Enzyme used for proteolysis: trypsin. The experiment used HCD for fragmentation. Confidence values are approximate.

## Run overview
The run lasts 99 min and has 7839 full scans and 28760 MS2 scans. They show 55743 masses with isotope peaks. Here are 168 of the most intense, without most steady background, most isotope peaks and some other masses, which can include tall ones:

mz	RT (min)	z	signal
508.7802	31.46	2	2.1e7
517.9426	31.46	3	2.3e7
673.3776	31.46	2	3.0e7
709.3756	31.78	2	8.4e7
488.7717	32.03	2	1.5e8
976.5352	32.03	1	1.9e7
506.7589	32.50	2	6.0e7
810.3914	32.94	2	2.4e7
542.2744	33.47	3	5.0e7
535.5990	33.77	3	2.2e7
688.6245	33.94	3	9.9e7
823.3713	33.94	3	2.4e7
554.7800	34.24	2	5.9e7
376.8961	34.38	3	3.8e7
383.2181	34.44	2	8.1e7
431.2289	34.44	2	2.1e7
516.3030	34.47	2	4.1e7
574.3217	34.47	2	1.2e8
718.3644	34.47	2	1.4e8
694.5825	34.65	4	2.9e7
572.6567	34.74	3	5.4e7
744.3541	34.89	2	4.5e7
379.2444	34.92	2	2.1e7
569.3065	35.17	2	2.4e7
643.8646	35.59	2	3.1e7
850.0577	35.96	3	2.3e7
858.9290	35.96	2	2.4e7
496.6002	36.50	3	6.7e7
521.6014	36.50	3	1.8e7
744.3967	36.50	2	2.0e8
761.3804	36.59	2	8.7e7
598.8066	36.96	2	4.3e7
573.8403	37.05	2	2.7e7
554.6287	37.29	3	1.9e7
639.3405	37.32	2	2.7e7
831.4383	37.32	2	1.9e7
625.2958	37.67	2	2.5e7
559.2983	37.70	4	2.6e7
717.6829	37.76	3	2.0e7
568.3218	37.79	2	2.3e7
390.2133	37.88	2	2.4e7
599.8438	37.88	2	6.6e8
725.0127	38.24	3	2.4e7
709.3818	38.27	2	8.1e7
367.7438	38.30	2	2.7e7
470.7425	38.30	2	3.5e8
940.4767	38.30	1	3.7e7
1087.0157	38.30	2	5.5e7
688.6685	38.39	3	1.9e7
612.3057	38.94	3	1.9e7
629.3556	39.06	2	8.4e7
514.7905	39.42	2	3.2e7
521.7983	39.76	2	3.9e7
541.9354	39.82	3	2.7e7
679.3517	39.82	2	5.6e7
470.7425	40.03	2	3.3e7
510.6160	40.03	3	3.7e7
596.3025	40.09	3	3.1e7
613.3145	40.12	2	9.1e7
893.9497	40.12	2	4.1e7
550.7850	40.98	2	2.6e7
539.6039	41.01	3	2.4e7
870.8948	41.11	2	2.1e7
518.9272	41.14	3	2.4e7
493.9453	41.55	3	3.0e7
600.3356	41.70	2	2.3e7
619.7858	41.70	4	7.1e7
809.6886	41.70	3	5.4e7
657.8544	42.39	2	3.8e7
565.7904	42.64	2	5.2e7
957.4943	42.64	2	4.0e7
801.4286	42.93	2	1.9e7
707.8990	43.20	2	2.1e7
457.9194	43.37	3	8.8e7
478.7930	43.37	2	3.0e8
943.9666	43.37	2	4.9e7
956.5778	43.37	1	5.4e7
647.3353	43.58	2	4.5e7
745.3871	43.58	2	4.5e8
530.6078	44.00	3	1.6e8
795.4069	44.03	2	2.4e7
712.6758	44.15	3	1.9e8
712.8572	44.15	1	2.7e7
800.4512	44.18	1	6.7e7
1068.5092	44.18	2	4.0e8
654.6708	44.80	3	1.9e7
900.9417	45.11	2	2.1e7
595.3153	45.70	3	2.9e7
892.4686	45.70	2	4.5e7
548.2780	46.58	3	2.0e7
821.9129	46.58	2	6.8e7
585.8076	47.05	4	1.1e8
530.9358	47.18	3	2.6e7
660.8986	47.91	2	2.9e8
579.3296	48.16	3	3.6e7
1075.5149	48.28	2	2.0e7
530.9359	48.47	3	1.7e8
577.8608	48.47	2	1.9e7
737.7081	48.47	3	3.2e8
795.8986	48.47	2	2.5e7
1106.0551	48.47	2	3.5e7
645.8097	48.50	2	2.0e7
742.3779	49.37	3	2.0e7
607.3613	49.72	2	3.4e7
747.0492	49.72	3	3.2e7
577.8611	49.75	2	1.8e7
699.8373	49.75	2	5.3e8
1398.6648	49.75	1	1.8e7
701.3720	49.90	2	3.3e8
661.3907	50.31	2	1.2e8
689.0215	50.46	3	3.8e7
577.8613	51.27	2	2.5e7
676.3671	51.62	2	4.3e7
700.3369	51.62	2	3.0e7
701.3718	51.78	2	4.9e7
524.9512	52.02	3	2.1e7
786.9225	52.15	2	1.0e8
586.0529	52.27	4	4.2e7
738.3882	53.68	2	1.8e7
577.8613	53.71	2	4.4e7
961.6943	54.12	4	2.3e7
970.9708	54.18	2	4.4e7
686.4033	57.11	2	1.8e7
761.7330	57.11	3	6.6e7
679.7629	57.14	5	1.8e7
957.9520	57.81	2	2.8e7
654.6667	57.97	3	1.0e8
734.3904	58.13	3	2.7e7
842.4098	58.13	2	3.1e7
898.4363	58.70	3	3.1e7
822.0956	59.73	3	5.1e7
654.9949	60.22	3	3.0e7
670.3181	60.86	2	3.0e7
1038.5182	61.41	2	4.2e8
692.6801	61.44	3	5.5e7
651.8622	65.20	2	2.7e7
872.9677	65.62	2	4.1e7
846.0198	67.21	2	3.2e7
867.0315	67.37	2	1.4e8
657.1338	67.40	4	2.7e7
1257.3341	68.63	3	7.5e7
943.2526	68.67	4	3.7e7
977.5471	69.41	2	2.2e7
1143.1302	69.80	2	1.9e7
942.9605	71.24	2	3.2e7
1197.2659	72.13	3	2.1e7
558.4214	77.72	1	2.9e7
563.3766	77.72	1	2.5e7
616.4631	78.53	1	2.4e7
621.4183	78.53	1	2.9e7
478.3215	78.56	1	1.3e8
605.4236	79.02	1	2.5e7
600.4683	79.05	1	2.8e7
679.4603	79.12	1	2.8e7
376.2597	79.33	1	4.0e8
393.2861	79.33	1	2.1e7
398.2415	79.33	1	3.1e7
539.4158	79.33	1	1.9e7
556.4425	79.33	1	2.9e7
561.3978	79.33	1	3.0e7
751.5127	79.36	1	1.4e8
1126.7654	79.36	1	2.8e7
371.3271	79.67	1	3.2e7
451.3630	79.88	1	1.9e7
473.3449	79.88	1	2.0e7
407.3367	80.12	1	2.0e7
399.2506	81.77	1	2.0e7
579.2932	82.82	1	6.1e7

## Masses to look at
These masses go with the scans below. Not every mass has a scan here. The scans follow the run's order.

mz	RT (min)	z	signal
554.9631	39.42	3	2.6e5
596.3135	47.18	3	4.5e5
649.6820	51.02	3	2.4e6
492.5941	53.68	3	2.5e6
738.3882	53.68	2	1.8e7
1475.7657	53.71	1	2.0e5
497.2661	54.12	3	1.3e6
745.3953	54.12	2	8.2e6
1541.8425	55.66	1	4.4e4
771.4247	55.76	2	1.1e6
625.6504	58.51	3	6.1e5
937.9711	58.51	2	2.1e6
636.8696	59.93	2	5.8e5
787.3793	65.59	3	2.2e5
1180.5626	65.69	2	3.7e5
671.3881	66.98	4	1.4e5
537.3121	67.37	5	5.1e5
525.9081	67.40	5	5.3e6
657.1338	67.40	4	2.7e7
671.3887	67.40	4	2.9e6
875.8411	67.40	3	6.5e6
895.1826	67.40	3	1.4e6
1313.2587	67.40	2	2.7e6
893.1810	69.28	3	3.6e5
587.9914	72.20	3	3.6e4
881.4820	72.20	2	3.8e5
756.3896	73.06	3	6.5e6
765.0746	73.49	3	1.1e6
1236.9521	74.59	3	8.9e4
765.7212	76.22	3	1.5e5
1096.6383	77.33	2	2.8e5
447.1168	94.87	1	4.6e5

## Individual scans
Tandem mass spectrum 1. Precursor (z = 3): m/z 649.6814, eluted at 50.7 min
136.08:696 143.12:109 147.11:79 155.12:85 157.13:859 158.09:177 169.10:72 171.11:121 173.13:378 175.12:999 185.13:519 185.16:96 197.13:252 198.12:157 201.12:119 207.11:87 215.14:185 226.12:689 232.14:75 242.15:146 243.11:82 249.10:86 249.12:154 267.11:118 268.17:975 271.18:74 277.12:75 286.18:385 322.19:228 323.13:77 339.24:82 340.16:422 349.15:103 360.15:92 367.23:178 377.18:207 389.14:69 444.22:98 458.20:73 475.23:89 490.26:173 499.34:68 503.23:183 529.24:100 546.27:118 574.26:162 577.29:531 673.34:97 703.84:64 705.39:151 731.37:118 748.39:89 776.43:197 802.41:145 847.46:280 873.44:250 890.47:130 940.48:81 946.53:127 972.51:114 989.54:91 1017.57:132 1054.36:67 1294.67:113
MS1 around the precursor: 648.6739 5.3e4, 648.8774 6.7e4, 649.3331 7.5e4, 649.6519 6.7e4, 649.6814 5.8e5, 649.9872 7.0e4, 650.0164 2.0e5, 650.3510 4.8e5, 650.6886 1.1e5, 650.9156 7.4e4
Top candidate: no peptide assigned

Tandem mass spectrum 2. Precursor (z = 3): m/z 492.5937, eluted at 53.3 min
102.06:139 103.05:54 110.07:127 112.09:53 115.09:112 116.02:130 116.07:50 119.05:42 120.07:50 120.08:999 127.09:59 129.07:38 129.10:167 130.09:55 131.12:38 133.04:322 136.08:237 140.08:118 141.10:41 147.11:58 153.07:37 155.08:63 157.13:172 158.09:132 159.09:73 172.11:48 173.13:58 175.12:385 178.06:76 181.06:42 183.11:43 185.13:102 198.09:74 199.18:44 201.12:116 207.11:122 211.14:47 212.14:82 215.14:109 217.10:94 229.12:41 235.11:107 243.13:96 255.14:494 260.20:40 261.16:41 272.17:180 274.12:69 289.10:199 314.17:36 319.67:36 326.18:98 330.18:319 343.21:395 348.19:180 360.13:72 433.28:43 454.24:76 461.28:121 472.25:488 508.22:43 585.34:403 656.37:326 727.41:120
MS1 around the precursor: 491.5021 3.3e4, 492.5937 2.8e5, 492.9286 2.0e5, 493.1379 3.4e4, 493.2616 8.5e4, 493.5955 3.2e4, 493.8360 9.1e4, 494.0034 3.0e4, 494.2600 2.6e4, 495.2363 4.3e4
Top candidate: FSLLC[+57.0215]QAALEAPR, secure
Peak identities:
102.06 139 immonium E
103.05 54 unassigned
110.07 127 unassigned
112.09 53 immonium R-17
115.09 112 unassigned
116.02 130 unassigned
116.07 50 unassigned
119.05 42 unassigned
120.07 50 unassigned
120.08 999 immonium F
127.09 59 unassigned
129.07 38 unassigned
129.10 167 unassigned
130.09 55 unassigned
131.12 38 unassigned
133.04 322 immonium C(cam)
136.08 237 unassigned
140.08 118 unassigned
141.10 41 unassigned
147.11 58 unassigned
153.07 37 unassigned
155.08 63 unassigned
157.13 172 internal-AL-28
158.09 132 y1-17
159.09 73 unassigned
172.11 48 y3(2+)
173.13 58 internal-SL-28
175.12 385 y1
178.06 76 unassigned
181.06 42 unassigned
183.11 43 internal-SL-18
185.13 102 internal-AL
198.09 74 unassigned
199.18 44 unassigned
201.12 116 internal-SL
207.11 122 a2
211.14 47 unassigned
212.14 82 unassigned
215.14 109 internal-LE-28
217.10 94 b2-18
229.12 41 unassigned
235.11 107 b2
243.13 96 internal-LE
255.14 494 y2-17
260.20 40 unassigned
261.16 41 unassigned
272.17 180 y2
274.12 69 internal-LC[+57.0215]
289.10 199 internal-C[+57.0215]Q
314.17 36 internal-ALE
319.67 36 unassigned
326.18 98 y3-17
330.18 319 b3-18
343.21 395 y3
348.19 180 b3
360.13 72 internal-C[+57.0215]QA
433.28 43 a4
454.24 76 y4-18
461.28 121 b4
472.25 488 y4
508.22 43 unassigned
585.34 403 y5
656.37 326 y6
727.41 120 y7

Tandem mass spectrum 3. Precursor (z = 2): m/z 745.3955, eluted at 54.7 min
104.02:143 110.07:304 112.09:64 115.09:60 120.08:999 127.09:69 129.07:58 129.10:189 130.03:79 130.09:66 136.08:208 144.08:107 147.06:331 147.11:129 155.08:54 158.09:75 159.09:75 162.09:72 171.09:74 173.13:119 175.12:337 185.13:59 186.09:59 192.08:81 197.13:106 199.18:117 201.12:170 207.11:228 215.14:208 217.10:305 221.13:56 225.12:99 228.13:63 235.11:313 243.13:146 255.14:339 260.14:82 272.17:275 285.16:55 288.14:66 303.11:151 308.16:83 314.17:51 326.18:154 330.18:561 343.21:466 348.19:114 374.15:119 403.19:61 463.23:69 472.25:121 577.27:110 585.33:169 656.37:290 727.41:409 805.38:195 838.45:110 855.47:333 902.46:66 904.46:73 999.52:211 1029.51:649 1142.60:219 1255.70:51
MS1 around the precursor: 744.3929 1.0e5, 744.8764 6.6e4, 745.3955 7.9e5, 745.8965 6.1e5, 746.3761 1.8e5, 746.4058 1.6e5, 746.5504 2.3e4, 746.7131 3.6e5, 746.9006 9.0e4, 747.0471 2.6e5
Compared with scan 2, this peptide measures about 14.02 Da heavier. The peaks in common include scan 2's b3, y1, y2, y3, y4, y5, y6 and y7.
Top candidate: FSLLC[+71.0371]QAALEAPR, probable
Peak identities:
104.02 143 unassigned
110.07 304 unassigned
112.09 64 immonium R-17
115.09 60 unassigned
120.08 999 immonium F
127.09 69 unassigned
129.07 58 unassigned
129.10 189 unassigned
130.03 79 unassigned
130.09 66 unassigned
136.08 208 unassigned
144.08 107 unassigned
147.06 331 unassigned
147.11 129 unassigned
155.08 54 unassigned
158.09 75 y1-17
159.09 75 unassigned
162.09 72 unassigned
171.09 74 unassigned
173.13 119 internal-SL-28
175.12 337 y1
185.13 59 internal-AL
186.09 59 unassigned
192.08 81 unassigned
197.13 106 unassigned
199.18 117 unassigned
201.12 170 internal-SL
207.11 228 a2
215.14 208 internal-LE-28
217.10 305 b2-18
221.13 56 unassigned
225.12 99 internal-LE-18
228.13 63 unassigned
235.11 313 b2
243.13 146 internal-LE
255.14 339 y2-17
260.14 82 internal-LC[+71.0371]-28
272.17 275 y2
285.16 55 unassigned
288.14 66 internal-LC[+71.0371]
303.11 151 internal-C[+71.0371]Q
308.16 83 unassigned
314.17 51 internal-ALE
326.18 154 unassigned
330.18 561 b3-18
343.21 466 y3
348.19 114 b3
374.15 119 internal-C[+71.0371]QA
403.19 61 unassigned
463.23 69 unassigned
472.25 121 y4
577.27 110 unassigned
585.33 169 y5
656.37 290 y6
727.41 409 y7
805.38 195 unassigned
838.45 110 y8-17
855.47 333 y8
902.46 66 unassigned
904.46 73 unassigned
999.52 211 unassigned
1029.51 649 y9
1142.60 219 y10
1255.70 51 unassigned

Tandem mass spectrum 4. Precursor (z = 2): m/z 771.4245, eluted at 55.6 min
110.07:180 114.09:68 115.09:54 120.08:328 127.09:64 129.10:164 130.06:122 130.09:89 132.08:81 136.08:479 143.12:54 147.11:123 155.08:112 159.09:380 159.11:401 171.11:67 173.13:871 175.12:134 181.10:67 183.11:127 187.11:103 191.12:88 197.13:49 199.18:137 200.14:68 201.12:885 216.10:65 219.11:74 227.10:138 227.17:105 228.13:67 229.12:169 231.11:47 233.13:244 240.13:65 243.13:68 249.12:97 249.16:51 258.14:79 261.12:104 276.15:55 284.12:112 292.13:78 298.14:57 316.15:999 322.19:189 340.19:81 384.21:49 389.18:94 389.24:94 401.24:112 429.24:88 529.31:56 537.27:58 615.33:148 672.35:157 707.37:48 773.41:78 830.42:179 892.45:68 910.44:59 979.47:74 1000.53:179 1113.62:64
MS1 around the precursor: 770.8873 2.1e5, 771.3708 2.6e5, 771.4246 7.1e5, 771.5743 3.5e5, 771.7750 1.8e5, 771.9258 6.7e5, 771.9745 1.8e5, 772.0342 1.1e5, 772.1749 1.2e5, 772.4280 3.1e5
Top candidate: SIDIIGLGTGPELEK, secure
Peak identities:
110.07 180 unassigned
114.09 68 unassigned
115.09 54 unassigned
120.08 328 unassigned
127.09 64 internal-GP-28
129.10 164 y1-18
130.06 122 unassigned
130.09 89 y1-17
132.08 81 unassigned
136.08 479 unassigned
143.12 54 internal-IG-28
147.11 123 y1
155.08 112 internal-GP
159.09 380 unassigned
159.11 401 unassigned
171.11 67 internal-IG
173.13 871 a2
175.12 134 unassigned
181.10 67 unassigned
183.11 127 b2-18
187.11 103 unassigned
191.12 88 unassigned
197.13 49 unassigned
199.18 137 internal-II-28
200.14 68 unassigned
201.12 885 b2
216.10 65 internal-GTG
219.11 74 unassigned
227.10 138 internal-PE
227.17 105 internal-II
228.13 67 internal-GLG
229.12 169 internal-ID
231.11 47 unassigned
233.13 244 unassigned
240.13 65 unassigned
243.13 68 internal-EL
249.12 97 unassigned
249.16 51 unassigned
258.14 79 unassigned
261.12 104 unassigned
276.15 55 y2
284.12 112 internal-GPE
292.13 78 unassigned
298.14 57 b3-18
316.15 999 b3
322.19 189 unassigned
340.19 81 internal-PEL
384.21 49 unassigned
389.18 94 unassigned
389.24 94 y3
401.24 112 a4
429.24 88 b4
529.31 56 unassigned
537.27 58 unassigned
615.33 148 y5
672.35 157 y6
707.37 48 unassigned
773.41 78 y7
830.42 179 y8
892.45 68 unassigned
910.44 59 unassigned
979.47 74 unassigned
1000.53 179 y10
1113.62 64 y11

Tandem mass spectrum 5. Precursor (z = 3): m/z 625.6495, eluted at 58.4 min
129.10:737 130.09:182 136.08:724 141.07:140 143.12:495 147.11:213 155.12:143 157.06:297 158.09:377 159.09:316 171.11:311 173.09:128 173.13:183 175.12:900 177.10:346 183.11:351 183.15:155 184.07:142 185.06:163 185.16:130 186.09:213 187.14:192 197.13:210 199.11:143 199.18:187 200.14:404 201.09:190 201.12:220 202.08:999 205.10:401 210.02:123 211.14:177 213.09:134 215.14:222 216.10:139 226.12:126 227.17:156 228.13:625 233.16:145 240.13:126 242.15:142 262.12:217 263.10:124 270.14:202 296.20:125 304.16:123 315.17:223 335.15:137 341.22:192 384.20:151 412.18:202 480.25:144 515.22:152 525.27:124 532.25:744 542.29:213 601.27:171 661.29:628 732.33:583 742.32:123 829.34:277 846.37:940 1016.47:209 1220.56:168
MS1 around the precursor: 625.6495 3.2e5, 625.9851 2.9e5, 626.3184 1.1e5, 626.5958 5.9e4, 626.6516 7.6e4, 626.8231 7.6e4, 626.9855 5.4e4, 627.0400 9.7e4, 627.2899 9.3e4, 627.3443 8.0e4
Top candidate: SNLNLLGFGINAENNER, secure
Peak identities:
129.10 737 unassigned
130.09 182 unassigned
136.08 724 unassigned
141.07 140 unassigned
143.12 495 internal-LG-28
147.11 213 unassigned
155.12 143 unassigned
157.06 297 unassigned
158.09 377 y1-17
159.09 316 unassigned
171.11 311 internal-LG
173.09 128 internal-AE-28
173.13 183 unassigned
175.12 900 y1
177.10 346 internal-GF-28
183.11 351 unassigned
183.15 155 unassigned
184.07 142 b2-18
185.06 163 b2-17
185.16 130 unassigned
186.09 213 internal-NA
187.14 192 unassigned
197.13 210 unassigned
199.11 143 unassigned
199.18 187 internal-LL-28
200.14 404 internal-NL-28
201.09 190 internal-AE
201.12 220 unassigned
202.08 999 b2
205.10 401 internal-GF
210.02 123 unassigned
211.14 177 unassigned
213.09 134 unassigned
215.14 222 unassigned
216.10 139 unassigned
226.12 126 unassigned
227.17 156 internal-LL
228.13 625 internal-NL
233.16 145 unassigned
240.13 126 unassigned
242.15 142 unassigned
262.12 217 internal-GFG
263.10 124 unassigned
270.14 202 unassigned
296.20 125 unassigned
304.16 123 y2
315.17 223 b3
335.15 137 unassigned
341.22 192 internal-LNL
384.20 151 unassigned
412.18 202 b4-17
480.25 144 unassigned
515.22 152 y4-17
525.27 124 b5-17
532.25 744 y4
542.29 213 b5
601.27 171 unassigned
661.29 628 y5
732.33 583 y6
742.32 123 unassigned
829.34 277 y7-17
846.37 940 y7
1016.47 209 y9
1220.56 168 y11

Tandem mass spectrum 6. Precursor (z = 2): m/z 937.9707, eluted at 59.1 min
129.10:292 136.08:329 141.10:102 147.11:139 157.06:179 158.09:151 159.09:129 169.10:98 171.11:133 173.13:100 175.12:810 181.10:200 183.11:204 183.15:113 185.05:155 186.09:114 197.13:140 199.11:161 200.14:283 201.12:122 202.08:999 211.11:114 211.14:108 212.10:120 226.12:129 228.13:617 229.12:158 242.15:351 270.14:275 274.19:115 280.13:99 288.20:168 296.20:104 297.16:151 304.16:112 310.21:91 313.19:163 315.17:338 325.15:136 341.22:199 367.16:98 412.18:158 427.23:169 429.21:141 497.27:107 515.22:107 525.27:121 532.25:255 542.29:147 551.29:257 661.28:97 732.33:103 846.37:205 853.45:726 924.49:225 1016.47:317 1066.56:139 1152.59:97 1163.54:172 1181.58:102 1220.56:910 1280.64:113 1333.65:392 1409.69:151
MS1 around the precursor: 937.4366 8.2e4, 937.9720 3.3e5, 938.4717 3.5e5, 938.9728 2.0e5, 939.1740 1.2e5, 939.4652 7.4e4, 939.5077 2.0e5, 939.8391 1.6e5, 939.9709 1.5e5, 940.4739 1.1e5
Same neutral mass as scan 5, in a different charge state. Shared peaks include scan 5's b5, y1, y2, y4, y6, y7, y9 and y11.
Top candidate: SNLNLLGFGINAENNER, secure
Peak identities:
129.10 292 unassigned
136.08 329 unassigned
141.10 102 unassigned
147.11 139 unassigned
157.06 179 unassigned
158.09 151 y1-17
159.09 129 unassigned
169.10 98 unassigned
171.11 133 internal-LG
173.13 100 unassigned
175.12 810 y1
181.10 200 unassigned
183.11 204 unassigned
183.15 113 unassigned
185.05 155 b2-17
186.09 114 internal-NA
197.13 140 unassigned
199.11 161 unassigned
200.14 283 internal-NL-28
201.12 122 unassigned
202.08 999 b2
211.11 114 unassigned
211.14 108 unassigned
212.10 120 unassigned
226.12 129 unassigned
228.13 617 internal-NL
229.12 158 unassigned
242.15 351 unassigned
270.14 275 unassigned
274.19 115 unassigned
280.13 99 unassigned
288.20 168 unassigned
296.20 104 unassigned
297.16 151 b3-18
304.16 112 y2
310.21 91 unassigned
313.19 163 unassigned
315.17 338 b3
325.15 136 unassigned
341.22 199 internal-LNL
367.16 98 unassigned
412.18 158 b4-17
427.23 169 unassigned
429.21 141 b4
497.27 107 unassigned
515.22 107 y4-17
525.27 121 b5-17
532.25 255 y4
542.29 147 b5
551.29 257 unassigned
661.28 97 unassigned
732.33 103 y6
846.37 205 y7
853.45 726 unassigned
924.49 225 unassigned
1016.47 317 y9
1066.56 139 unassigned
1152.59 97 unassigned
1163.54 172 y10
1181.58 102 unassigned
1220.56 910 y11
1280.64 113 unassigned
1333.65 392 y12
1409.69 151 unassigned

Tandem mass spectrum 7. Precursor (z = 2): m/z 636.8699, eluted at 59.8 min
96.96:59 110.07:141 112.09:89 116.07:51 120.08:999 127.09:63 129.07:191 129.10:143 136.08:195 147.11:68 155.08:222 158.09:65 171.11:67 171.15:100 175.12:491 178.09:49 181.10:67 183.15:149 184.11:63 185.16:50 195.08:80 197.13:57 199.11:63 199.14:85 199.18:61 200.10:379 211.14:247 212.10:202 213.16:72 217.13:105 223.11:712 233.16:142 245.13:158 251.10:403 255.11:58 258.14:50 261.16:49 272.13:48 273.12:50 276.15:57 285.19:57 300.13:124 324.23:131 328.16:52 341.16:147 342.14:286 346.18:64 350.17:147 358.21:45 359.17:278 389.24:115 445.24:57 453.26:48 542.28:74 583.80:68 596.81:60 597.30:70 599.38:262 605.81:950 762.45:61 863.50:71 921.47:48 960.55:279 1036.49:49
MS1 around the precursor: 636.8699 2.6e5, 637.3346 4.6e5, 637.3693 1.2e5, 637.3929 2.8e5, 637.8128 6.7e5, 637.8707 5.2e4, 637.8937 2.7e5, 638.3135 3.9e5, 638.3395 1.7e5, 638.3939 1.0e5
Top candidate: AGALPTFVLLDR, secure
Peak identities:
96.96 59 unassigned
110.07 141 unassigned
112.09 89 immonium R-17
116.07 51 unassigned
120.08 999 immonium F
127.09 63 unassigned
129.07 191 b2
129.10 143 unassigned
136.08 195 unassigned
147.11 68 unassigned
155.08 222 unassigned
158.09 65 y1-17
171.11 67 unassigned
171.15 100 unassigned
175.12 491 y1
178.09 49 unassigned
181.10 67 unassigned
183.15 149 unassigned
184.11 63 unassigned
185.16 50 unassigned
195.08 80 unassigned
197.13 57 unassigned
199.11 63 unassigned
199.14 85 unassigned
199.18 61 unassigned
200.10 379 b3
211.14 247 unassigned
212.10 202 unassigned
213.16 72 unassigned
217.13 105 unassigned
223.11 712 unassigned
233.16 142 unassigned
245.13 158 unassigned
251.10 403 unassigned
255.11 58 unassigned
258.14 50 unassigned
261.16 49 unassigned
272.13 48 y2-18
273.12 50 y2-17
276.15 57 unassigned
285.19 57 unassigned
300.13 124 unassigned
324.23 131 unassigned
328.16 52 internal-PTF-18
341.16 147 unassigned
342.14 286 unassigned
346.18 64 internal-PTF
350.17 147 unassigned
358.21 45 unassigned
359.17 278 unassigned
389.24 115 unassigned
445.24 57 internal-PTFV
453.26 48 unassigned
542.28 74 unassigned
583.80 68 unassigned
596.81 60 unassigned
597.30 70 unassigned
599.38 262 unassigned
605.81 950 unassigned
762.45 61 y6
863.50 71 y7
921.47 48 unassigned
960.55 279 y8
1036.49 49 unassigned

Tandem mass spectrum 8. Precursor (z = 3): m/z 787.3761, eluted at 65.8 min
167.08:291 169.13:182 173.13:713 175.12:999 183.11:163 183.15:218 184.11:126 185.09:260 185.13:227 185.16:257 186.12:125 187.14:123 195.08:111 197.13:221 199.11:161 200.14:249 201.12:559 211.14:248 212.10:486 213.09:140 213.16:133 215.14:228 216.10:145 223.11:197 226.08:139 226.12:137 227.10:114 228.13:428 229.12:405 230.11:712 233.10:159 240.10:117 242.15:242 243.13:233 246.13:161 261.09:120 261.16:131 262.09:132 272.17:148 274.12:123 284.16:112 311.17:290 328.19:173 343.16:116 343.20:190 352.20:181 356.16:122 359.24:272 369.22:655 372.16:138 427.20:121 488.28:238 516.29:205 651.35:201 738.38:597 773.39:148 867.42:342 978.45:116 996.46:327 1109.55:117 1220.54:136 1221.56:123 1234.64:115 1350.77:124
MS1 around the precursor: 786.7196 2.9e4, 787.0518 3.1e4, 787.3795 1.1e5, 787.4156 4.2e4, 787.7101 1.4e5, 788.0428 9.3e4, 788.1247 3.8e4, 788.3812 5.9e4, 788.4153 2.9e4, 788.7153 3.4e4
Top candidate: SAALQLFDGSSSSLEESYEALR, probable
Peak identities:
167.08 291 unassigned
169.13 182 unassigned
173.13 713 unassigned
175.12 999 y1
183.11 163 unassigned
183.15 218 unassigned
184.11 126 unassigned
185.09 260 unassigned
185.13 227 unassigned
185.16 257 unassigned
186.12 125 unassigned
187.14 123 unassigned
195.08 111 unassigned
197.13 221 unassigned
199.11 161 unassigned
200.14 249 unassigned
201.12 559 unassigned
211.14 248 unassigned
212.10 486 b3-18
213.09 140 unassigned
213.16 133 unassigned
215.14 228 unassigned
216.10 145 unassigned
223.11 197 unassigned
226.08 139 unassigned
226.12 137 unassigned
227.10 114 unassigned
228.13 428 unassigned
229.12 405 unassigned
230.11 712 b3
233.10 159 unassigned
240.10 117 unassigned
242.15 242 unassigned
243.13 233 unassigned
246.13 161 unassigned
261.09 120 unassigned
261.16 131 unassigned
262.09 132 unassigned
272.17 148 unassigned
274.12 123 unassigned
284.16 112 unassigned
311.17 290 unassigned
328.19 173 unassigned
343.16 116 unassigned
343.20 190 b4
352.20 181 unassigned
356.16 122 unassigned
359.24 272 y3
369.22 655 unassigned
372.16 138 unassigned
427.20 121 unassigned
488.28 238 y4
516.29 205 unassigned
651.35 201 y5
738.38 597 y6
773.39 148 unassigned
867.42 342 y7
978.45 116 y8-18
996.46 327 y8
1109.55 117 y9
1220.54 136 unassigned
1221.56 123 unassigned
1234.64 115 unassigned
1350.77 124 unassigned

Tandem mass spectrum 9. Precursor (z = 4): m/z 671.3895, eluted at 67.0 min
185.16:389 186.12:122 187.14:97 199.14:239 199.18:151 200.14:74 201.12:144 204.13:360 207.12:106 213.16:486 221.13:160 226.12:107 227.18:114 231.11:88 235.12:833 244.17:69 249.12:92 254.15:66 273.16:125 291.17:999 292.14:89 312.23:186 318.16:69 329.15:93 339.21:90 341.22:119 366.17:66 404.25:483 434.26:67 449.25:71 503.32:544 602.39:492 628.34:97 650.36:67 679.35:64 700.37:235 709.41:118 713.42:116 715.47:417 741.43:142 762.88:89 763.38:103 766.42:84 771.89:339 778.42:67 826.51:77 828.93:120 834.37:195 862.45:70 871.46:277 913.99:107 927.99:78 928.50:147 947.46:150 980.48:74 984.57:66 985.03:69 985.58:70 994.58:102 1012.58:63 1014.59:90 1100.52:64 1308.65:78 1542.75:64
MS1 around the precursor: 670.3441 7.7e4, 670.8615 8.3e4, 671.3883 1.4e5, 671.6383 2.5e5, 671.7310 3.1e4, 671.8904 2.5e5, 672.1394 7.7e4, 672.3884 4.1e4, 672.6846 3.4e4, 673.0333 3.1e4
Top candidate: AKPHTIFLPQH[+57.0215]IDADLILVVLSGK, outside chance / AKPH[+57.0215]TIFLPQHIDADLILVVLSGK, outside chance / AKPHTIFLPQHID[+57.0215]ADLILVVLSGK, outside chance
Positional isomers that this scan does not fully resolve.
Peak identities (first sequence):
185.16 389 unassigned
186.12 122 y2-18
187.14 97 unassigned
199.14 239 unassigned
199.18 151 unassigned
200.14 74 b2
201.12 144 unassigned
204.13 360 y2
207.12 106 unassigned
213.16 486 unassigned
221.13 160 unassigned
226.12 107 unassigned
227.18 114 unassigned
231.11 88 unassigned
235.12 833 unassigned
244.17 69 unassigned
249.12 92 unassigned
254.15 66 unassigned
273.16 125 y3-18
291.17 999 y3
292.14 89 unassigned
312.23 186 internal-LVV
318.16 69 unassigned
329.15 93 unassigned
339.21 90 unassigned
341.22 119 unassigned
366.17 66 unassigned
404.25 483 y4
434.26 67 unassigned
449.25 71 internal-PHTI
503.32 544 y5
602.39 492 y6
628.34 97 unassigned
650.36 67 unassigned
679.35 64 unassigned
700.37 235 unassigned
709.41 118 internal-PHTIFL
713.42 116 unassigned
715.47 417 y7
741.43 142 unassigned
762.88 89 unassigned
763.38 103 unassigned
766.42 84 unassigned
771.89 339 unassigned
778.42 67 b13(2+)
826.51 77 unassigned
828.93 120 unassigned
834.37 195 unassigned
862.45 70 b15-18(2+)
871.46 277 b15(2+)
913.99 107 unassigned
927.99 78 b16(2+)
928.50 147 b16(2+)+i
947.46 150 unassigned
980.48 74 unassigned
984.57 66 unassigned
985.03 69 unassigned
985.58 70 unassigned
994.58 102 unassigned
1012.58 63 unassigned
1014.59 90 unassigned
1100.52 64 unassigned
1308.65 78 unassigned
1542.75 64 unassigned

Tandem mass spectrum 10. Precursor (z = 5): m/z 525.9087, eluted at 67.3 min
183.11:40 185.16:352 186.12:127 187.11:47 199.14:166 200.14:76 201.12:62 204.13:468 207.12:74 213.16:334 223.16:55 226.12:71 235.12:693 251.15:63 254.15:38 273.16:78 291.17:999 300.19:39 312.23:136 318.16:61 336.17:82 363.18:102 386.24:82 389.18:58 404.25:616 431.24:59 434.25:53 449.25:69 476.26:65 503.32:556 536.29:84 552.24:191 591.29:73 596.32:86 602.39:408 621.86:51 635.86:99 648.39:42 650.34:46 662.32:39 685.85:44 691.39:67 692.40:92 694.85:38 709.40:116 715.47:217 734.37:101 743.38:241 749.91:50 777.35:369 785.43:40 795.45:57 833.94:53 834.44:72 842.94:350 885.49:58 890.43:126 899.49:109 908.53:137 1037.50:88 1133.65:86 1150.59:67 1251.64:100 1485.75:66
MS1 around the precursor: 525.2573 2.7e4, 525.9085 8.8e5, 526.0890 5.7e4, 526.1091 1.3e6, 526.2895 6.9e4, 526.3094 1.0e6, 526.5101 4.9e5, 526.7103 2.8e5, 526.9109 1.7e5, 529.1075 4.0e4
Top candidate: AKPHTIFLPQHIDADLILVVLSGK, secure
Peak identities:
183.11 40 b2-17
185.16 352 internal-LV-28
186.12 127 y2-18
187.11 47 y2-17
199.14 166 internal-VV
200.14 76 b2
201.12 62 internal-LS
204.13 468 y2
207.12 74 internal-PH-28
213.16 334 internal-LV
223.16 55 internal-HI-28
226.12 71 internal-PQ
235.12 693 internal-PH
251.15 63 internal-HI
254.15 38 unassigned
273.16 78 y3-18
291.17 999 y3
300.19 39 internal-VLS
312.23 136 internal-LVV
318.16 61 internal-PHT-18
336.17 82 internal-PHT
363.18 102 internal-PQH
386.24 82 y4-18
389.18 58 unassigned
404.25 616 y4
431.24 59 unassigned
434.25 53 b4
449.25 69 internal-PHTI
476.26 65 internal-LPQH
503.32 556 y5
536.29 84 unassigned
552.24 191 unassigned
591.29 73 internal-PQHID
596.32 86 internal-PHTIF
602.39 408 y6
621.86 51 unassigned
635.86 99 b11(2+)
648.39 42 b6
650.34 46 unassigned
662.32 39 internal-PQHIDA
685.85 44 unassigned
691.39 67 unassigned
692.40 92 b12(2+)
694.85 38 unassigned
709.40 116 internal-PHTIFL
715.47 217 y7
734.37 101 unassigned
743.38 241 unassigned
749.91 50 b13(2+)
777.35 369 unassigned
785.43 40 b14(2+)
795.45 57 b7
833.94 53 b15-18(2+)
834.44 72 b15-18(2+)+i
842.94 350 b15(2+)
885.49 58 unassigned
890.43 126 unassigned
899.49 109 b16(2+)
908.53 137 b8
1037.50 88 unassigned
1133.65 86 b10
1150.59 67 unassigned
1251.64 100 unassigned
1485.75 66 unassigned

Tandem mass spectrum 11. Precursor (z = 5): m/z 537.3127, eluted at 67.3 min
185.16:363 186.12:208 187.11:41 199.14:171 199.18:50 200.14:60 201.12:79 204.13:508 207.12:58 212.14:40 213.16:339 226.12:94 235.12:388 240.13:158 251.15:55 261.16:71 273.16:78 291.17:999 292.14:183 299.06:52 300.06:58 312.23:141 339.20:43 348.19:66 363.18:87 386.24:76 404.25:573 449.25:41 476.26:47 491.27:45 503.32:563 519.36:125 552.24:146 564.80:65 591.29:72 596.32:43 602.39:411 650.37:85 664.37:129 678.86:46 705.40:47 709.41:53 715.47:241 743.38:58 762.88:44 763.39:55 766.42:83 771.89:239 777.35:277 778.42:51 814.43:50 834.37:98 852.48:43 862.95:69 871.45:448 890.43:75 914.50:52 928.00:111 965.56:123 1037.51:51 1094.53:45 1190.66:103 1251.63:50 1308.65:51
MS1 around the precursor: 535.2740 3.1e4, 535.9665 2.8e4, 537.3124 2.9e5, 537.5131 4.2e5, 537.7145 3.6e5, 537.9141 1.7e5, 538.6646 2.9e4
Top candidate: AKPH[+57.0215]TIFLPQHIDADLILVVLSGK, uncertain / AK[+57.0215]PHTIFLPQHIDADLILVVLSGK, outside chance / [+57.0215]-AKPHTIFLPQHIDADLILVVLSGK, outside chance
Positional isomers that this scan does not fully resolve.
Peak identities (first sequence):
185.16 363 internal-LV-28
186.12 208 y2-18
187.11 41 y2-17
199.14 171 internal-VV
199.18 50 unassigned
200.14 60 b2
201.12 79 internal-LS
204.13 508 y2
207.12 58 unassigned
212.14 40 unassigned
213.16 339 internal-LV
226.12 94 internal-PQ
235.12 388 unassigned
240.13 158 unassigned
251.15 55 internal-HI
261.16 71 unassigned
273.16 78 y3-18
291.17 999 y3
292.14 183 internal-PH[+57.0215]
299.06 52 unassigned
300.06 58 unassigned
312.23 141 internal-LVV
339.20 43 internal-LPQ
348.19 66 unassigned
363.18 87 internal-PQH
386.24 76 y4-18
404.25 573 y4
449.25 41 unassigned
476.26 47 internal-LPQH
491.27 45 b4
503.32 563 y5
519.36 125 unassigned
552.24 146 unassigned
564.80 65 unassigned
591.29 72 internal-PQHID
596.32 43 unassigned
602.39 411 y6
650.37 85 unassigned
664.37 129 b11(2+)
678.86 46 unassigned
705.40 47 b6
709.41 53 unassigned
715.47 241 y7
743.38 58 unassigned
762.88 44 unassigned
763.39 55 unassigned
766.42 83 internal-PH[+57.0215]TIFL
771.89 239 unassigned
777.35 277 unassigned
778.42 51 b13(2+)
814.43 50 unassigned
834.37 98 unassigned
852.48 43 b7
862.95 69 b15-17(2+)
871.45 448 b15(2+)
890.43 75 unassigned
914.50 52 unassigned
928.00 111 b16(2+)
965.56 123 b8
1037.51 51 unassigned
1094.53 45 unassigned
1190.66 103 b10
1251.63 50 unassigned
1308.65 51 unassigned

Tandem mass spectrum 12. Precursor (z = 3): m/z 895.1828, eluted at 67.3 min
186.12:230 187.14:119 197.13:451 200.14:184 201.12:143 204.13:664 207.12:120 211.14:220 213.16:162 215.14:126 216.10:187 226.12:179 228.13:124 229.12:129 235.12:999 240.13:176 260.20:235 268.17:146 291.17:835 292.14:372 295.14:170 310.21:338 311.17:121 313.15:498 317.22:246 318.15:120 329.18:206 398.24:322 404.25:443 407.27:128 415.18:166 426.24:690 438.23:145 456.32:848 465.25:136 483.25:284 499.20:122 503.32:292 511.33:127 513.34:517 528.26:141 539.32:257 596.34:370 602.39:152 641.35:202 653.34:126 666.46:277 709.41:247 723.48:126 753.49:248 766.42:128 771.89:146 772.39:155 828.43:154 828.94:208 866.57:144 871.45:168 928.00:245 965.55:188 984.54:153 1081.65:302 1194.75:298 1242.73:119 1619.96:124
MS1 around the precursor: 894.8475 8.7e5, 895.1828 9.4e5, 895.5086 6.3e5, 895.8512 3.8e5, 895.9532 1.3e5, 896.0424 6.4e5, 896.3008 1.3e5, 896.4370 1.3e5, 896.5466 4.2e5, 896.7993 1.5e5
Top candidate: no confident match

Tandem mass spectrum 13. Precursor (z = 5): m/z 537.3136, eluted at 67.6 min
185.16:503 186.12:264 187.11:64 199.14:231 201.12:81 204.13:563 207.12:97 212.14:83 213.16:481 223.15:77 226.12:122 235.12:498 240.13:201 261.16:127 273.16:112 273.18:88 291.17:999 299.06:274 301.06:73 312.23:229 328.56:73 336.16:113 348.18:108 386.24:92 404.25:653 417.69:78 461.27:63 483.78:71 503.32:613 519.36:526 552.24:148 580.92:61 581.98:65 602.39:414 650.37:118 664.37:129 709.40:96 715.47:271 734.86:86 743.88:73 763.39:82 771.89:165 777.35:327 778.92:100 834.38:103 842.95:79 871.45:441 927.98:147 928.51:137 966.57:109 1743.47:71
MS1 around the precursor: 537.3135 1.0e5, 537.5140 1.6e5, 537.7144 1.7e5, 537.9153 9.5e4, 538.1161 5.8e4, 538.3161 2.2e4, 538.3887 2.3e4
Top candidate: AK[+57.0215]PHTIFLPQHIDADLILVVLSGK, outside chance / AKPH[+57.0215]TIFLPQHIDADLILVVLSGK, outside chance / AKPHTIFLPQH[+57.0215]IDADLILVVLSGK, outside chance
Positional isomers that this scan does not fully resolve.
Peak identities (first sequence):
185.16 503 internal-LV-28
186.12 264 y2-18
187.11 64 y2-17
199.14 231 internal-VV
201.12 81 internal-LS
204.13 563 y2
207.12 97 internal-PH-28
212.14 83 unassigned
213.16 481 internal-LV
223.15 77 unassigned
226.12 122 internal-PQ
235.12 498 internal-PH
240.13 201 b2-17
261.16 127 unassigned
273.16 112 y3-18
273.18 88 unassigned
291.17 999 y3
299.06 274 unassigned
301.06 73 unassigned
312.23 229 internal-LVV
328.56 73 unassigned
336.16 113 internal-PHT
348.18 108 unassigned
386.24 92 y4-18
404.25 653 y4
417.69 78 unassigned
461.27 63 unassigned
483.78 71 unassigned
503.32 613 y5
519.36 526 unassigned
552.24 148 unassigned
580.92 61 unassigned
581.98 65 unassigned
602.39 414 y6
650.37 118 unassigned
664.37 129 b11(2+)
709.40 96 internal-PHTIFL
715.47 271 y7
734.86 86 unassigned
743.88 73 unassigned
763.39 82 unassigned
771.89 165 unassigned
777.35 327 unassigned
778.92 100 unassigned
834.38 103 unassigned
842.95 79 unassigned
871.45 441 b15(2+)
927.98 147 unassigned
928.51 137 unassigned
966.57 109 unassigned
1743.47 71 unassigned

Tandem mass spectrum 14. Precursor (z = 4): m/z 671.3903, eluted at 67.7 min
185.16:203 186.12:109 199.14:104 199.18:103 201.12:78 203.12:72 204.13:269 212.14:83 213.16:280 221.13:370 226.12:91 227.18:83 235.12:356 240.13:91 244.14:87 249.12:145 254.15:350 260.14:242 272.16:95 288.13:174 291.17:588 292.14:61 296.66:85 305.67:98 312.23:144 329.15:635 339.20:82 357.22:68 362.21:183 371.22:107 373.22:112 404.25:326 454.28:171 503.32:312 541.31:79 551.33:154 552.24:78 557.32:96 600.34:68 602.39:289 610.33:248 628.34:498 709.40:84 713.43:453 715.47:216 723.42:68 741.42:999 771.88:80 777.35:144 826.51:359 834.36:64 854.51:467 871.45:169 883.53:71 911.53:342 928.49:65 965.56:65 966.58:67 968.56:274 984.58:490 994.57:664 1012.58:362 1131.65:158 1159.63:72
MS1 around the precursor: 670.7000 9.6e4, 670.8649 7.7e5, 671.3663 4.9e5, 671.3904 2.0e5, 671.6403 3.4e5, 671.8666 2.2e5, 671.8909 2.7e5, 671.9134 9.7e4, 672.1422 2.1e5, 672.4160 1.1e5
Top candidate: AK[+57.0215]PHTIFLPQHIDADLILVVLSGK, outside chance / AKPH[+57.0215]TIFLPQHIDADLILVVLSGK, outside chance / [+57.0215]-AKPHTIFLPQHIDADLILVVLSGK, outside chance
Positional isomers that this scan does not fully resolve.
Peak identities (first sequence):
185.16 203 unassigned
186.12 109 y2-18
199.14 104 unassigned
199.18 103 unassigned
201.12 78 unassigned
203.12 72 unassigned
204.13 269 y2
212.14 83 unassigned
213.16 280 unassigned
221.13 370 unassigned
226.12 91 unassigned
227.18 83 unassigned
235.12 356 unassigned
240.13 91 b2-17
244.14 87 unassigned
249.12 145 unassigned
254.15 350 unassigned
260.14 242 unassigned
272.16 95 unassigned
288.13 174 unassigned
291.17 588 y3
292.14 61 unassigned
296.66 85 b5(2+)
305.67 98 unassigned
312.23 144 unassigned
329.15 635 unassigned
339.20 82 unassigned
357.22 68 unassigned
362.21 183 unassigned
371.22 107 unassigned
373.22 112 unassigned
404.25 326 y4
454.28 171 unassigned
503.32 312 y5
541.31 79 unassigned
551.33 154 unassigned
552.24 78 unassigned
557.32 96 unassigned
600.34 68 unassigned
602.39 289 y6
610.33 248 unassigned
628.34 498 unassigned
709.40 84 unassigned
713.43 453 unassigned
715.47 216 y7
723.42 68 unassigned
741.42 999 unassigned
771.88 80 unassigned
777.35 144 unassigned
826.51 359 unassigned
834.36 64 unassigned
854.51 467 unassigned
871.45 169 b15(2+)
883.53 71 unassigned
911.53 342 unassigned
928.49 65 unassigned
965.56 65 b8
966.58 67 unassigned
968.56 274 unassigned
984.58 490 unassigned
994.57 664 unassigned
1012.58 362 unassigned
1131.65 158 unassigned
1159.63 72 unassigned

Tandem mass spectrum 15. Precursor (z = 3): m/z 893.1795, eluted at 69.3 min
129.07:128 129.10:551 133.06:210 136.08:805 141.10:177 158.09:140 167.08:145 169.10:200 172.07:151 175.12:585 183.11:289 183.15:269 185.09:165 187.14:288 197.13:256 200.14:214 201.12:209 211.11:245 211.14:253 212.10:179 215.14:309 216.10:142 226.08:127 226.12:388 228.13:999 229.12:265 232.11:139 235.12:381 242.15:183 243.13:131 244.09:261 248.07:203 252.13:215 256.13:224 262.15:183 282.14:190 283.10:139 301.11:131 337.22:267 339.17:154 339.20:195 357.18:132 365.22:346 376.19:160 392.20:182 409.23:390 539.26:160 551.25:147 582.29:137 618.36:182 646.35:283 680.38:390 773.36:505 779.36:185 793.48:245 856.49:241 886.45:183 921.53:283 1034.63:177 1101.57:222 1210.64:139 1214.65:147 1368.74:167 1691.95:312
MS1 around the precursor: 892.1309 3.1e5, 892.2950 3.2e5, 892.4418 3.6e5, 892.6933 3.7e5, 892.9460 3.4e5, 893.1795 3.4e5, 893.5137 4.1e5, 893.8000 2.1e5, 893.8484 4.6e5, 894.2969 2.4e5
Top candidate: LNLPPSPPGLPIIGNYLQLGTLPHR, probable
Peak identities:
129.07 128 unassigned
129.10 551 unassigned
133.06 210 unassigned
136.08 805 immonium Y
141.10 177 unassigned
158.09 140 y1-17
167.08 145 unassigned
169.10 200 unassigned
172.07 151 unassigned
175.12 585 y1
183.11 289 unassigned
183.15 269 unassigned
185.09 165 unassigned
187.14 288 unassigned
197.13 256 unassigned
200.14 214 a2
201.12 209 unassigned
211.11 245 b2-17
211.14 253 unassigned
212.10 179 unassigned
215.14 309 unassigned
216.10 142 unassigned
226.08 127 unassigned
226.12 388 unassigned
228.13 999 b2
229.12 265 unassigned
232.11 139 unassigned
235.12 381 unassigned
242.15 183 unassigned
243.13 131 unassigned
244.09 261 unassigned
248.07 203 unassigned
252.13 215 internal-PPG
256.13 224 unassigned
262.15 183 unassigned
282.14 190 internal-PPS
283.10 139 unassigned
301.11 131 unassigned
337.22 267 unassigned
339.17 154 internal-SPPG
339.20 195 unassigned
357.18 132 unassigned
365.22 346 internal-PPGL
376.19 160 unassigned
392.20 182 y3-17
409.23 390 y3
539.26 160 unassigned
551.25 147 unassigned
582.29 137 unassigned
618.36 182 unassigned
646.35 283 unassigned
680.38 390 y6
773.36 505 unassigned
779.36 185 unassigned
793.48 245 y7
856.49 241 unassigned
886.45 183 unassigned
921.53 283 y8
1034.63 177 y9
1101.57 222 unassigned
1210.64 139 unassigned
1214.65 147 unassigned
1368.74 167 y12
1691.95 312 y15

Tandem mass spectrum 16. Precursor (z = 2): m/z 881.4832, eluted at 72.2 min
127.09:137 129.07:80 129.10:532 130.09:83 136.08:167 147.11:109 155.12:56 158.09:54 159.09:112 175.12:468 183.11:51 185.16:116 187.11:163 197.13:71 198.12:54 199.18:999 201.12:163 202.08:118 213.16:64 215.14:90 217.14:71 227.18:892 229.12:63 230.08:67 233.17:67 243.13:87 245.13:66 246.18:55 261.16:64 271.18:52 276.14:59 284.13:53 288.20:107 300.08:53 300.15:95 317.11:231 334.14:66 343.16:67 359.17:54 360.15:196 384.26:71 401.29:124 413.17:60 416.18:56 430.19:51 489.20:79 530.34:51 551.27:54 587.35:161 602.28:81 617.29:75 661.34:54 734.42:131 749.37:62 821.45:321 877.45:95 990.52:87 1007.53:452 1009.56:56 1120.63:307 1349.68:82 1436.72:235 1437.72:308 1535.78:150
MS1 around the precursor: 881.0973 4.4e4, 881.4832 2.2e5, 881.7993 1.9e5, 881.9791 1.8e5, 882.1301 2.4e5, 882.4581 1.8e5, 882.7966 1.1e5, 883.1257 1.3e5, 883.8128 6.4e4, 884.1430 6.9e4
Top candidate: LLVSNDLWSFGELLR, secure
Peak identities:
127.09 137 unassigned
129.07 80 unassigned
129.10 532 unassigned
130.09 83 unassigned
136.08 167 unassigned
147.11 109 unassigned
155.12 56 unassigned
158.09 54 y1-17
159.09 112 immonium W
175.12 468 y1
183.11 51 unassigned
185.16 116 internal-LV-28
187.11 163 internal-VS
197.13 71 unassigned
198.12 54 unassigned
199.18 999 a2
201.12 163 internal-DL-28
202.08 118 internal-SN
213.16 64 internal-LV
215.14 90 internal-EL-28
217.14 71 unassigned
227.18 892 b2
229.12 63 internal-DL
230.08 67 internal-ND
233.17 67 unassigned
243.13 87 internal-EL
245.13 66 unassigned
246.18 55 unassigned
261.16 64 unassigned
271.18 52 y2-17
276.14 59 unassigned
284.13 53 unassigned
288.20 107 y2
300.08 53 unassigned
300.15 95 internal-GEL
317.11 231 internal-SND
334.14 66 internal-FGE
343.16 67 internal-NDL
359.17 54 unassigned
360.15 196 unassigned
384.26 71 y3-17
401.29 124 y3
413.17 60 unassigned
416.18 56 internal-VSND
430.19 51 internal-SNDL
489.20 79 unassigned
530.34 51 y4
551.27 54 unassigned
587.35 161 y5
602.28 81 unassigned
617.29 75 unassigned
661.34 54 unassigned
734.42 131 y6
749.37 62 unassigned
821.45 321 y7
877.45 95 unassigned
990.52 87 unassigned
1007.53 452 y8
1009.56 56 unassigned
1120.63 307 y9
1349.68 82 y11
1436.72 235 y12
1437.72 308 y12+i
1535.78 150 y13

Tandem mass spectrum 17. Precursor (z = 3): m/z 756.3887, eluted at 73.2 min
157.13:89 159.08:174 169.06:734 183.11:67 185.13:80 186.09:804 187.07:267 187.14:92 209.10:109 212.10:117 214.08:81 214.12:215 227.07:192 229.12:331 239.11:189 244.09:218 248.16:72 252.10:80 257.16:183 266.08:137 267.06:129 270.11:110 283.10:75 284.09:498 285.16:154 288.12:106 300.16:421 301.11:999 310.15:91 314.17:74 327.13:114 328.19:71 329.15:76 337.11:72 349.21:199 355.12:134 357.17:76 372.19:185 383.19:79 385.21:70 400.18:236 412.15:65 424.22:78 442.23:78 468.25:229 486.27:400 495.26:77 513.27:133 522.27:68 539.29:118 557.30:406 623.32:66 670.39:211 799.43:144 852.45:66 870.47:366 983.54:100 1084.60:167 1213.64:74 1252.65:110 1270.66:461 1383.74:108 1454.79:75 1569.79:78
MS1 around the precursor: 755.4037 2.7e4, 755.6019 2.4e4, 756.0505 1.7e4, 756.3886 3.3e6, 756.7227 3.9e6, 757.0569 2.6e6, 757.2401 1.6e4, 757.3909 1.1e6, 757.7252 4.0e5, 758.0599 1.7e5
Top candidate: GQDAGGVLDAIGETIAEIAHTTK, secure
Peak identities:
157.13 89 internal-AI-28
159.08 174 internal-DA-28
169.06 734 b2-17
183.11 67 unassigned
185.13 80 internal-AI
186.09 804 b2
187.07 267 internal-DA
187.14 92 unassigned
209.10 109 internal-AH
212.10 117 unassigned
214.08 81 unassigned
214.12 215 internal-GGV
227.07 192 unassigned
229.12 331 internal-LD
239.11 189 internal-HT
244.09 218 internal-QD
248.16 72 y2
252.10 80 unassigned
257.16 183 unassigned
266.08 137 unassigned
267.06 129 unassigned
270.11 110 internal-GET-18
283.10 75 b3-18
284.09 498 b3-17
285.16 154 internal-AGGV
288.12 106 internal-GET
300.16 421 internal-LDA
301.11 999 b3
310.15 91 internal-AHT
314.17 74 internal-IAE
327.13 114 unassigned
328.19 71 internal-VLD
329.15 76 unassigned
337.11 72 unassigned
349.21 199 y3
355.12 134 b4-17
357.17 76 internal-DAIG
372.19 185 unassigned
383.19 79 unassigned
385.21 70 internal-GVLD
400.18 236 unassigned
412.15 65 b5-17
424.22 78 unassigned
442.23 78 unassigned
468.25 229 y4-18
486.27 400 y4
495.26 77 unassigned
513.27 133 unassigned
522.27 68 unassigned
539.29 118 y5-18
557.30 406 y5
623.32 66 unassigned
670.39 211 y6
799.43 144 y7
852.45 66 y8-18
870.47 366 y8
983.54 100 y9
1084.60 167 y10
1213.64 74 y11
1252.65 110 y12-18
1270.66 461 y12
1383.74 108 y13
1454.79 75 y14
1569.79 78 unassigned

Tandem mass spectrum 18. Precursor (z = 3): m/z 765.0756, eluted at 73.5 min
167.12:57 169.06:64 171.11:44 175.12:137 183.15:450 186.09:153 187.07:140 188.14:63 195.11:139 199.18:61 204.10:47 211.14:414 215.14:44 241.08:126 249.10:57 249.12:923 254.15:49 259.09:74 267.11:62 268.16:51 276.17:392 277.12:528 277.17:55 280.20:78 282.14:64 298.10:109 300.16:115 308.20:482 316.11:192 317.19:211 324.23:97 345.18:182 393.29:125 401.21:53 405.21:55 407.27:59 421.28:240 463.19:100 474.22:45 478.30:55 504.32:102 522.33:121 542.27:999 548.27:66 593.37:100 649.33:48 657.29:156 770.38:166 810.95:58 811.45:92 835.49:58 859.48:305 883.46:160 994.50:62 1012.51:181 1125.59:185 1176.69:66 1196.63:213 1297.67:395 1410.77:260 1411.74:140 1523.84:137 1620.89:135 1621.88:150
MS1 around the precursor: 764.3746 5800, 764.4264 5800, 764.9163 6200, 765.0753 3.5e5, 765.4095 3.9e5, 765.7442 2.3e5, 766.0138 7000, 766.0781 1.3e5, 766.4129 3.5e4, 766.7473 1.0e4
Top candidate: FEEGLPPILTALELLDHETR, secure
Peak identities:
167.12 57 internal-PP-28
169.06 64 internal-EG-18
171.11 44 internal-GL
175.12 137 y1
183.15 450 internal-LP-28
186.09 153 unassigned
187.07 140 internal-EG
188.14 63 unassigned
195.11 139 internal-PP
199.18 61 unassigned
204.10 47 unassigned
211.14 414 internal-LP
215.14 44 internal-LT
241.08 126 internal-EE-18
249.10 57 internal-HE-18
249.12 923 a2
254.15 49 unassigned
259.09 74 internal-EE
267.11 62 internal-HE
268.16 51 internal-GLP
276.17 392 y2
277.12 528 b2
277.17 55 unassigned
280.20 78 unassigned
282.14 64 internal-EGL-18
298.10 109 internal-EEG-18
300.16 115 internal-EGL
308.20 482 internal-LPP
316.11 192 internal-EEG
317.19 211 unassigned
324.23 97 internal-PIL
345.18 182 unassigned
393.29 125 unassigned
401.21 53 unassigned
405.21 55 y3
407.27 59 unassigned
421.28 240 internal-LPPI
463.19 100 b4
474.22 45 unassigned
478.30 55 unassigned
504.32 102 unassigned
522.33 121 internal-PPILT
542.27 999 y4
548.27 66 unassigned
593.37 100 unassigned
649.33 48 y11(2+)
657.29 156 y5
770.38 166 unassigned
810.95 58 y14(2+)
811.45 92 y14(2+)+i
835.49 58 unassigned
859.48 305 y15(2+)
883.46 160 b8
994.50 62 y8-18
1012.51 181 y8
1125.59 185 y9
1176.69 66 unassigned
1196.63 213 y10
1297.67 395 y11
1410.77 260 unassigned
1411.74 140 unassigned
1523.84 137 b14
1620.89 135 y14
1621.88 150 y14+i

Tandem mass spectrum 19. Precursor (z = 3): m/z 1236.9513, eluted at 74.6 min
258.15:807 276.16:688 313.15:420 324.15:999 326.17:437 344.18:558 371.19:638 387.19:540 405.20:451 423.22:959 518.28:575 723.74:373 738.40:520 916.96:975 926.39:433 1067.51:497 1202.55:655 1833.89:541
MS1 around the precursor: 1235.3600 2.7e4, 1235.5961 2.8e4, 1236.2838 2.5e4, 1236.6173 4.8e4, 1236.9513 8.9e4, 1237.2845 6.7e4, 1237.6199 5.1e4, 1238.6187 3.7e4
Top candidate: TASAIESFALEQLETNVAPPEVTELYSADILEEK isolated at M+1, uncertain / TASAIESFALEQLETN[+0.9840]VAPPEVTELYSADILEEK, outside chance
Deamidation and a 13C precursor both add about 1 Da.
Peak identities (first sequence):
258.15 807 y2-18
276.16 688 y2
313.15 420 b4-18
324.15 999 internal-PPE
326.17 437 internal-PEV
344.18 558 internal-LET
371.19 638 internal-LEQ
387.19 540 y3-18
405.20 451 y3
423.22 959 internal-PPEV
518.28 575 y4
723.74 373 unassigned
738.40 520 unassigned
916.96 975 y16(2+)
926.39 433 unassigned
1067.51 497 y9
1202.55 655 unassigned
1833.89 541 unassigned

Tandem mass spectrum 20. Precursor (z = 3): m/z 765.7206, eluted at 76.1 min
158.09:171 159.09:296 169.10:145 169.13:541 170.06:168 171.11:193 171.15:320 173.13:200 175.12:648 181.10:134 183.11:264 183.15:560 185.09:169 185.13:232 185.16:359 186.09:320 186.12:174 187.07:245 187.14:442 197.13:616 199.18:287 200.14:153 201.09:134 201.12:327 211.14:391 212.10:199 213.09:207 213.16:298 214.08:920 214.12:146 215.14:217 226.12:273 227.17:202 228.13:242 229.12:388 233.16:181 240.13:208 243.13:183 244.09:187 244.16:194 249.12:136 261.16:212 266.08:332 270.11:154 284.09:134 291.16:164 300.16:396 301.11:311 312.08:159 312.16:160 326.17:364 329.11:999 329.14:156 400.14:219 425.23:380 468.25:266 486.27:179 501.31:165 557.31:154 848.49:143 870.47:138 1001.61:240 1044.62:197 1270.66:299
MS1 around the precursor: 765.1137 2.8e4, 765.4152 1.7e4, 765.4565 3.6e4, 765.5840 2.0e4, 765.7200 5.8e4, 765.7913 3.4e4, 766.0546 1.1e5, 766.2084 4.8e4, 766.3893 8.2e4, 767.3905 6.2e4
Top candidate: [+27.9949]-GQDAGGVLDAIGETIAEIAHTTK, uncertain
Peak identities:
158.09 171 unassigned
159.09 296 unassigned
169.10 145 unassigned
169.13 541 unassigned
170.06 168 unassigned
171.11 193 unassigned
171.15 320 unassigned
173.13 200 unassigned
175.12 648 unassigned
181.10 134 unassigned
183.11 264 unassigned
183.15 560 unassigned
185.09 169 unassigned
185.13 232 unassigned
185.16 359 unassigned
186.09 320 a2
186.12 174 unassigned
187.07 245 unassigned
187.14 442 unassigned
197.13 616 unassigned
199.18 287 unassigned
200.14 153 unassigned
201.09 134 unassigned
201.12 327 unassigned
211.14 391 unassigned
212.10 199 unassigned
213.09 207 unassigned
213.16 298 unassigned
214.08 920 b2
214.12 146 internal-GGV
215.14 217 unassigned
226.12 273 unassigned
227.17 202 unassigned
228.13 242 unassigned
229.12 388 unassigned
233.16 181 unassigned
240.13 208 unassigned
243.13 183 unassigned
244.09 187 internal-DAG
244.16 194 unassigned
249.12 136 unassigned
261.16 212 unassigned
266.08 332 unassigned
270.11 154 unassigned
284.09 134 unassigned
291.16 164 unassigned
300.16 396 internal-LDA
301.11 311 a3
312.08 159 b3-17
312.16 160 unassigned
326.17 364 unassigned
329.11 999 b3
329.14 156 unassigned
400.14 219 b4
425.23 380 unassigned
468.25 266 y4-18
486.27 179 y4
501.31 165 unassigned
557.31 154 y5
848.49 143 unassigned
870.47 138 y8
1001.61 240 unassigned
1044.62 197 unassigned
1270.66 299 y12

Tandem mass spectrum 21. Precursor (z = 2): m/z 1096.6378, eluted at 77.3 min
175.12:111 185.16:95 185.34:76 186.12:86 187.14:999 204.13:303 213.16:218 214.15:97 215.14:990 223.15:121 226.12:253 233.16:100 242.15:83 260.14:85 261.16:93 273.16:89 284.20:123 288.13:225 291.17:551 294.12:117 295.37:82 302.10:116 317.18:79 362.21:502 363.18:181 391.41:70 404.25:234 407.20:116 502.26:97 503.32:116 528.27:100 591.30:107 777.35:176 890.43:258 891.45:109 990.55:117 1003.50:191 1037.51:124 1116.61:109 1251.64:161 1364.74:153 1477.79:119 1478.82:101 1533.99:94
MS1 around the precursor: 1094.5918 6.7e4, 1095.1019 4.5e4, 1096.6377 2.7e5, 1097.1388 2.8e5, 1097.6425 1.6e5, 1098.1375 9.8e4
Compared with scan 10, this peptide measures about 433.25 Da lighter. Shared peaks include that scan's y2, y3, y4 and y5. Moved by the same mass: that scan's b6 to 215.14 (b2 here), b7 to 362.21 (b3 here).
Top candidate: TIFLPQHIDADLILVVLSGK, probable
Peak identities:
175.12 111 unassigned
185.16 95 internal-LV-28
185.34 76 unassigned
186.12 86 y2-18
187.14 999 a2
204.13 303 y2
213.16 218 internal-LV
214.15 97 unassigned
215.14 990 b2
223.15 121 unassigned
226.12 253 internal-PQ
233.16 100 internal-IF-28
242.15 83 unassigned
260.14 85 unassigned
261.16 93 internal-IF
273.16 89 y3-18
284.20 123 unassigned
288.13 225 unassigned
291.17 551 y3
294.12 117 unassigned
295.37 82 unassigned
302.10 116 internal-DAD
317.18 79 unassigned
362.21 502 b3
363.18 181 internal-PQH
391.41 70 unassigned
404.25 234 y4
407.20 116 unassigned
502.26 97 unassigned
503.32 116 y5
528.27 100 unassigned
591.30 107 unassigned
777.35 176 unassigned
890.43 258 unassigned
891.45 109 unassigned
990.55 117 unassigned
1003.50 191 unassigned
1037.51 124 unassigned
1116.61 109 unassigned
1251.64 161 b11
1364.74 153 b12
1477.79 119 b13
1478.82 101 unassigned
1533.99 94 unassigned

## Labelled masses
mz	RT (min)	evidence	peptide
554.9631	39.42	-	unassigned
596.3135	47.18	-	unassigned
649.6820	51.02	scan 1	unassigned
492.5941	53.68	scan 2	FSLLC[+57.0215]QAALEAPR
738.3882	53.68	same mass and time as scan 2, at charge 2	FSLLC[+57.0215]QAALEAPR
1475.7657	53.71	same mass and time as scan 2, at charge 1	FSLLC[+57.0215]QAALEAPR
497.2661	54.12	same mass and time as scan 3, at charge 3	FSLLC[+71.0371]QAALEAPR
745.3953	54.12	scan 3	FSLLC[+71.0371]QAALEAPR
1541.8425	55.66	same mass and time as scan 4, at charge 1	SIDIIGLGTGPELEK
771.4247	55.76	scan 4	SIDIIGLGTGPELEK
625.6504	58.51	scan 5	SNLNLLGFGINAENNER
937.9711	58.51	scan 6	SNLNLLGFGINAENNER
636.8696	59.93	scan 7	AGALPTFVLLDR
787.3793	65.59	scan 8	SAALQLFDGSSSSLEESYEALR
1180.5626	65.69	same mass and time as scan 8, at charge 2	SAALQLFDGSSSSLEESYEALR
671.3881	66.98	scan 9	AKPHTIFLPQH[+57.0215]IDADLILVVLSGK (only a guess)
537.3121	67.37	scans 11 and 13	AKPH[+57.0215]TIFLPQHIDADLILVVLSGK (only a guess)
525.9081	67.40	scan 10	AKPHTIFLPQHIDADLILVVLSGK
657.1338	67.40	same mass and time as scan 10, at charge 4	AKPHTIFLPQHIDADLILVVLSGK
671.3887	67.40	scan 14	AK[+57.0215]PHTIFLPQHIDADLILVVLSGK (only a guess)
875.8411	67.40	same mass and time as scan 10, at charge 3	AKPHTIFLPQHIDADLILVVLSGK
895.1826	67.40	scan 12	unassigned
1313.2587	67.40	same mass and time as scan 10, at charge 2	AKPHTIFLPQHIDADLILVVLSGK
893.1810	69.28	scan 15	LNLPPSPPGLPIIGNYLQLGTLPHR
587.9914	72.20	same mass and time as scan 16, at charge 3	LLVSNDLWSFGELLR
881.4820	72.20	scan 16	LLVSNDLWSFGELLR
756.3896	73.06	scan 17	GQDAGGVLDAIGETIAEIAHTTK
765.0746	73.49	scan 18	FEEGLPPILTALELLDHETR
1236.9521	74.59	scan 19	TASAIESFALEQLETNVAPPEVTELYSADILEEK isolated at M+1 (only a guess)
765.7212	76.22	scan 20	[+27.9949]-GQDAGGVLDAIGETIAEIAHTTK (only a guess)
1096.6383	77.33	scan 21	TIFLPQHIDADLILVVLSGK
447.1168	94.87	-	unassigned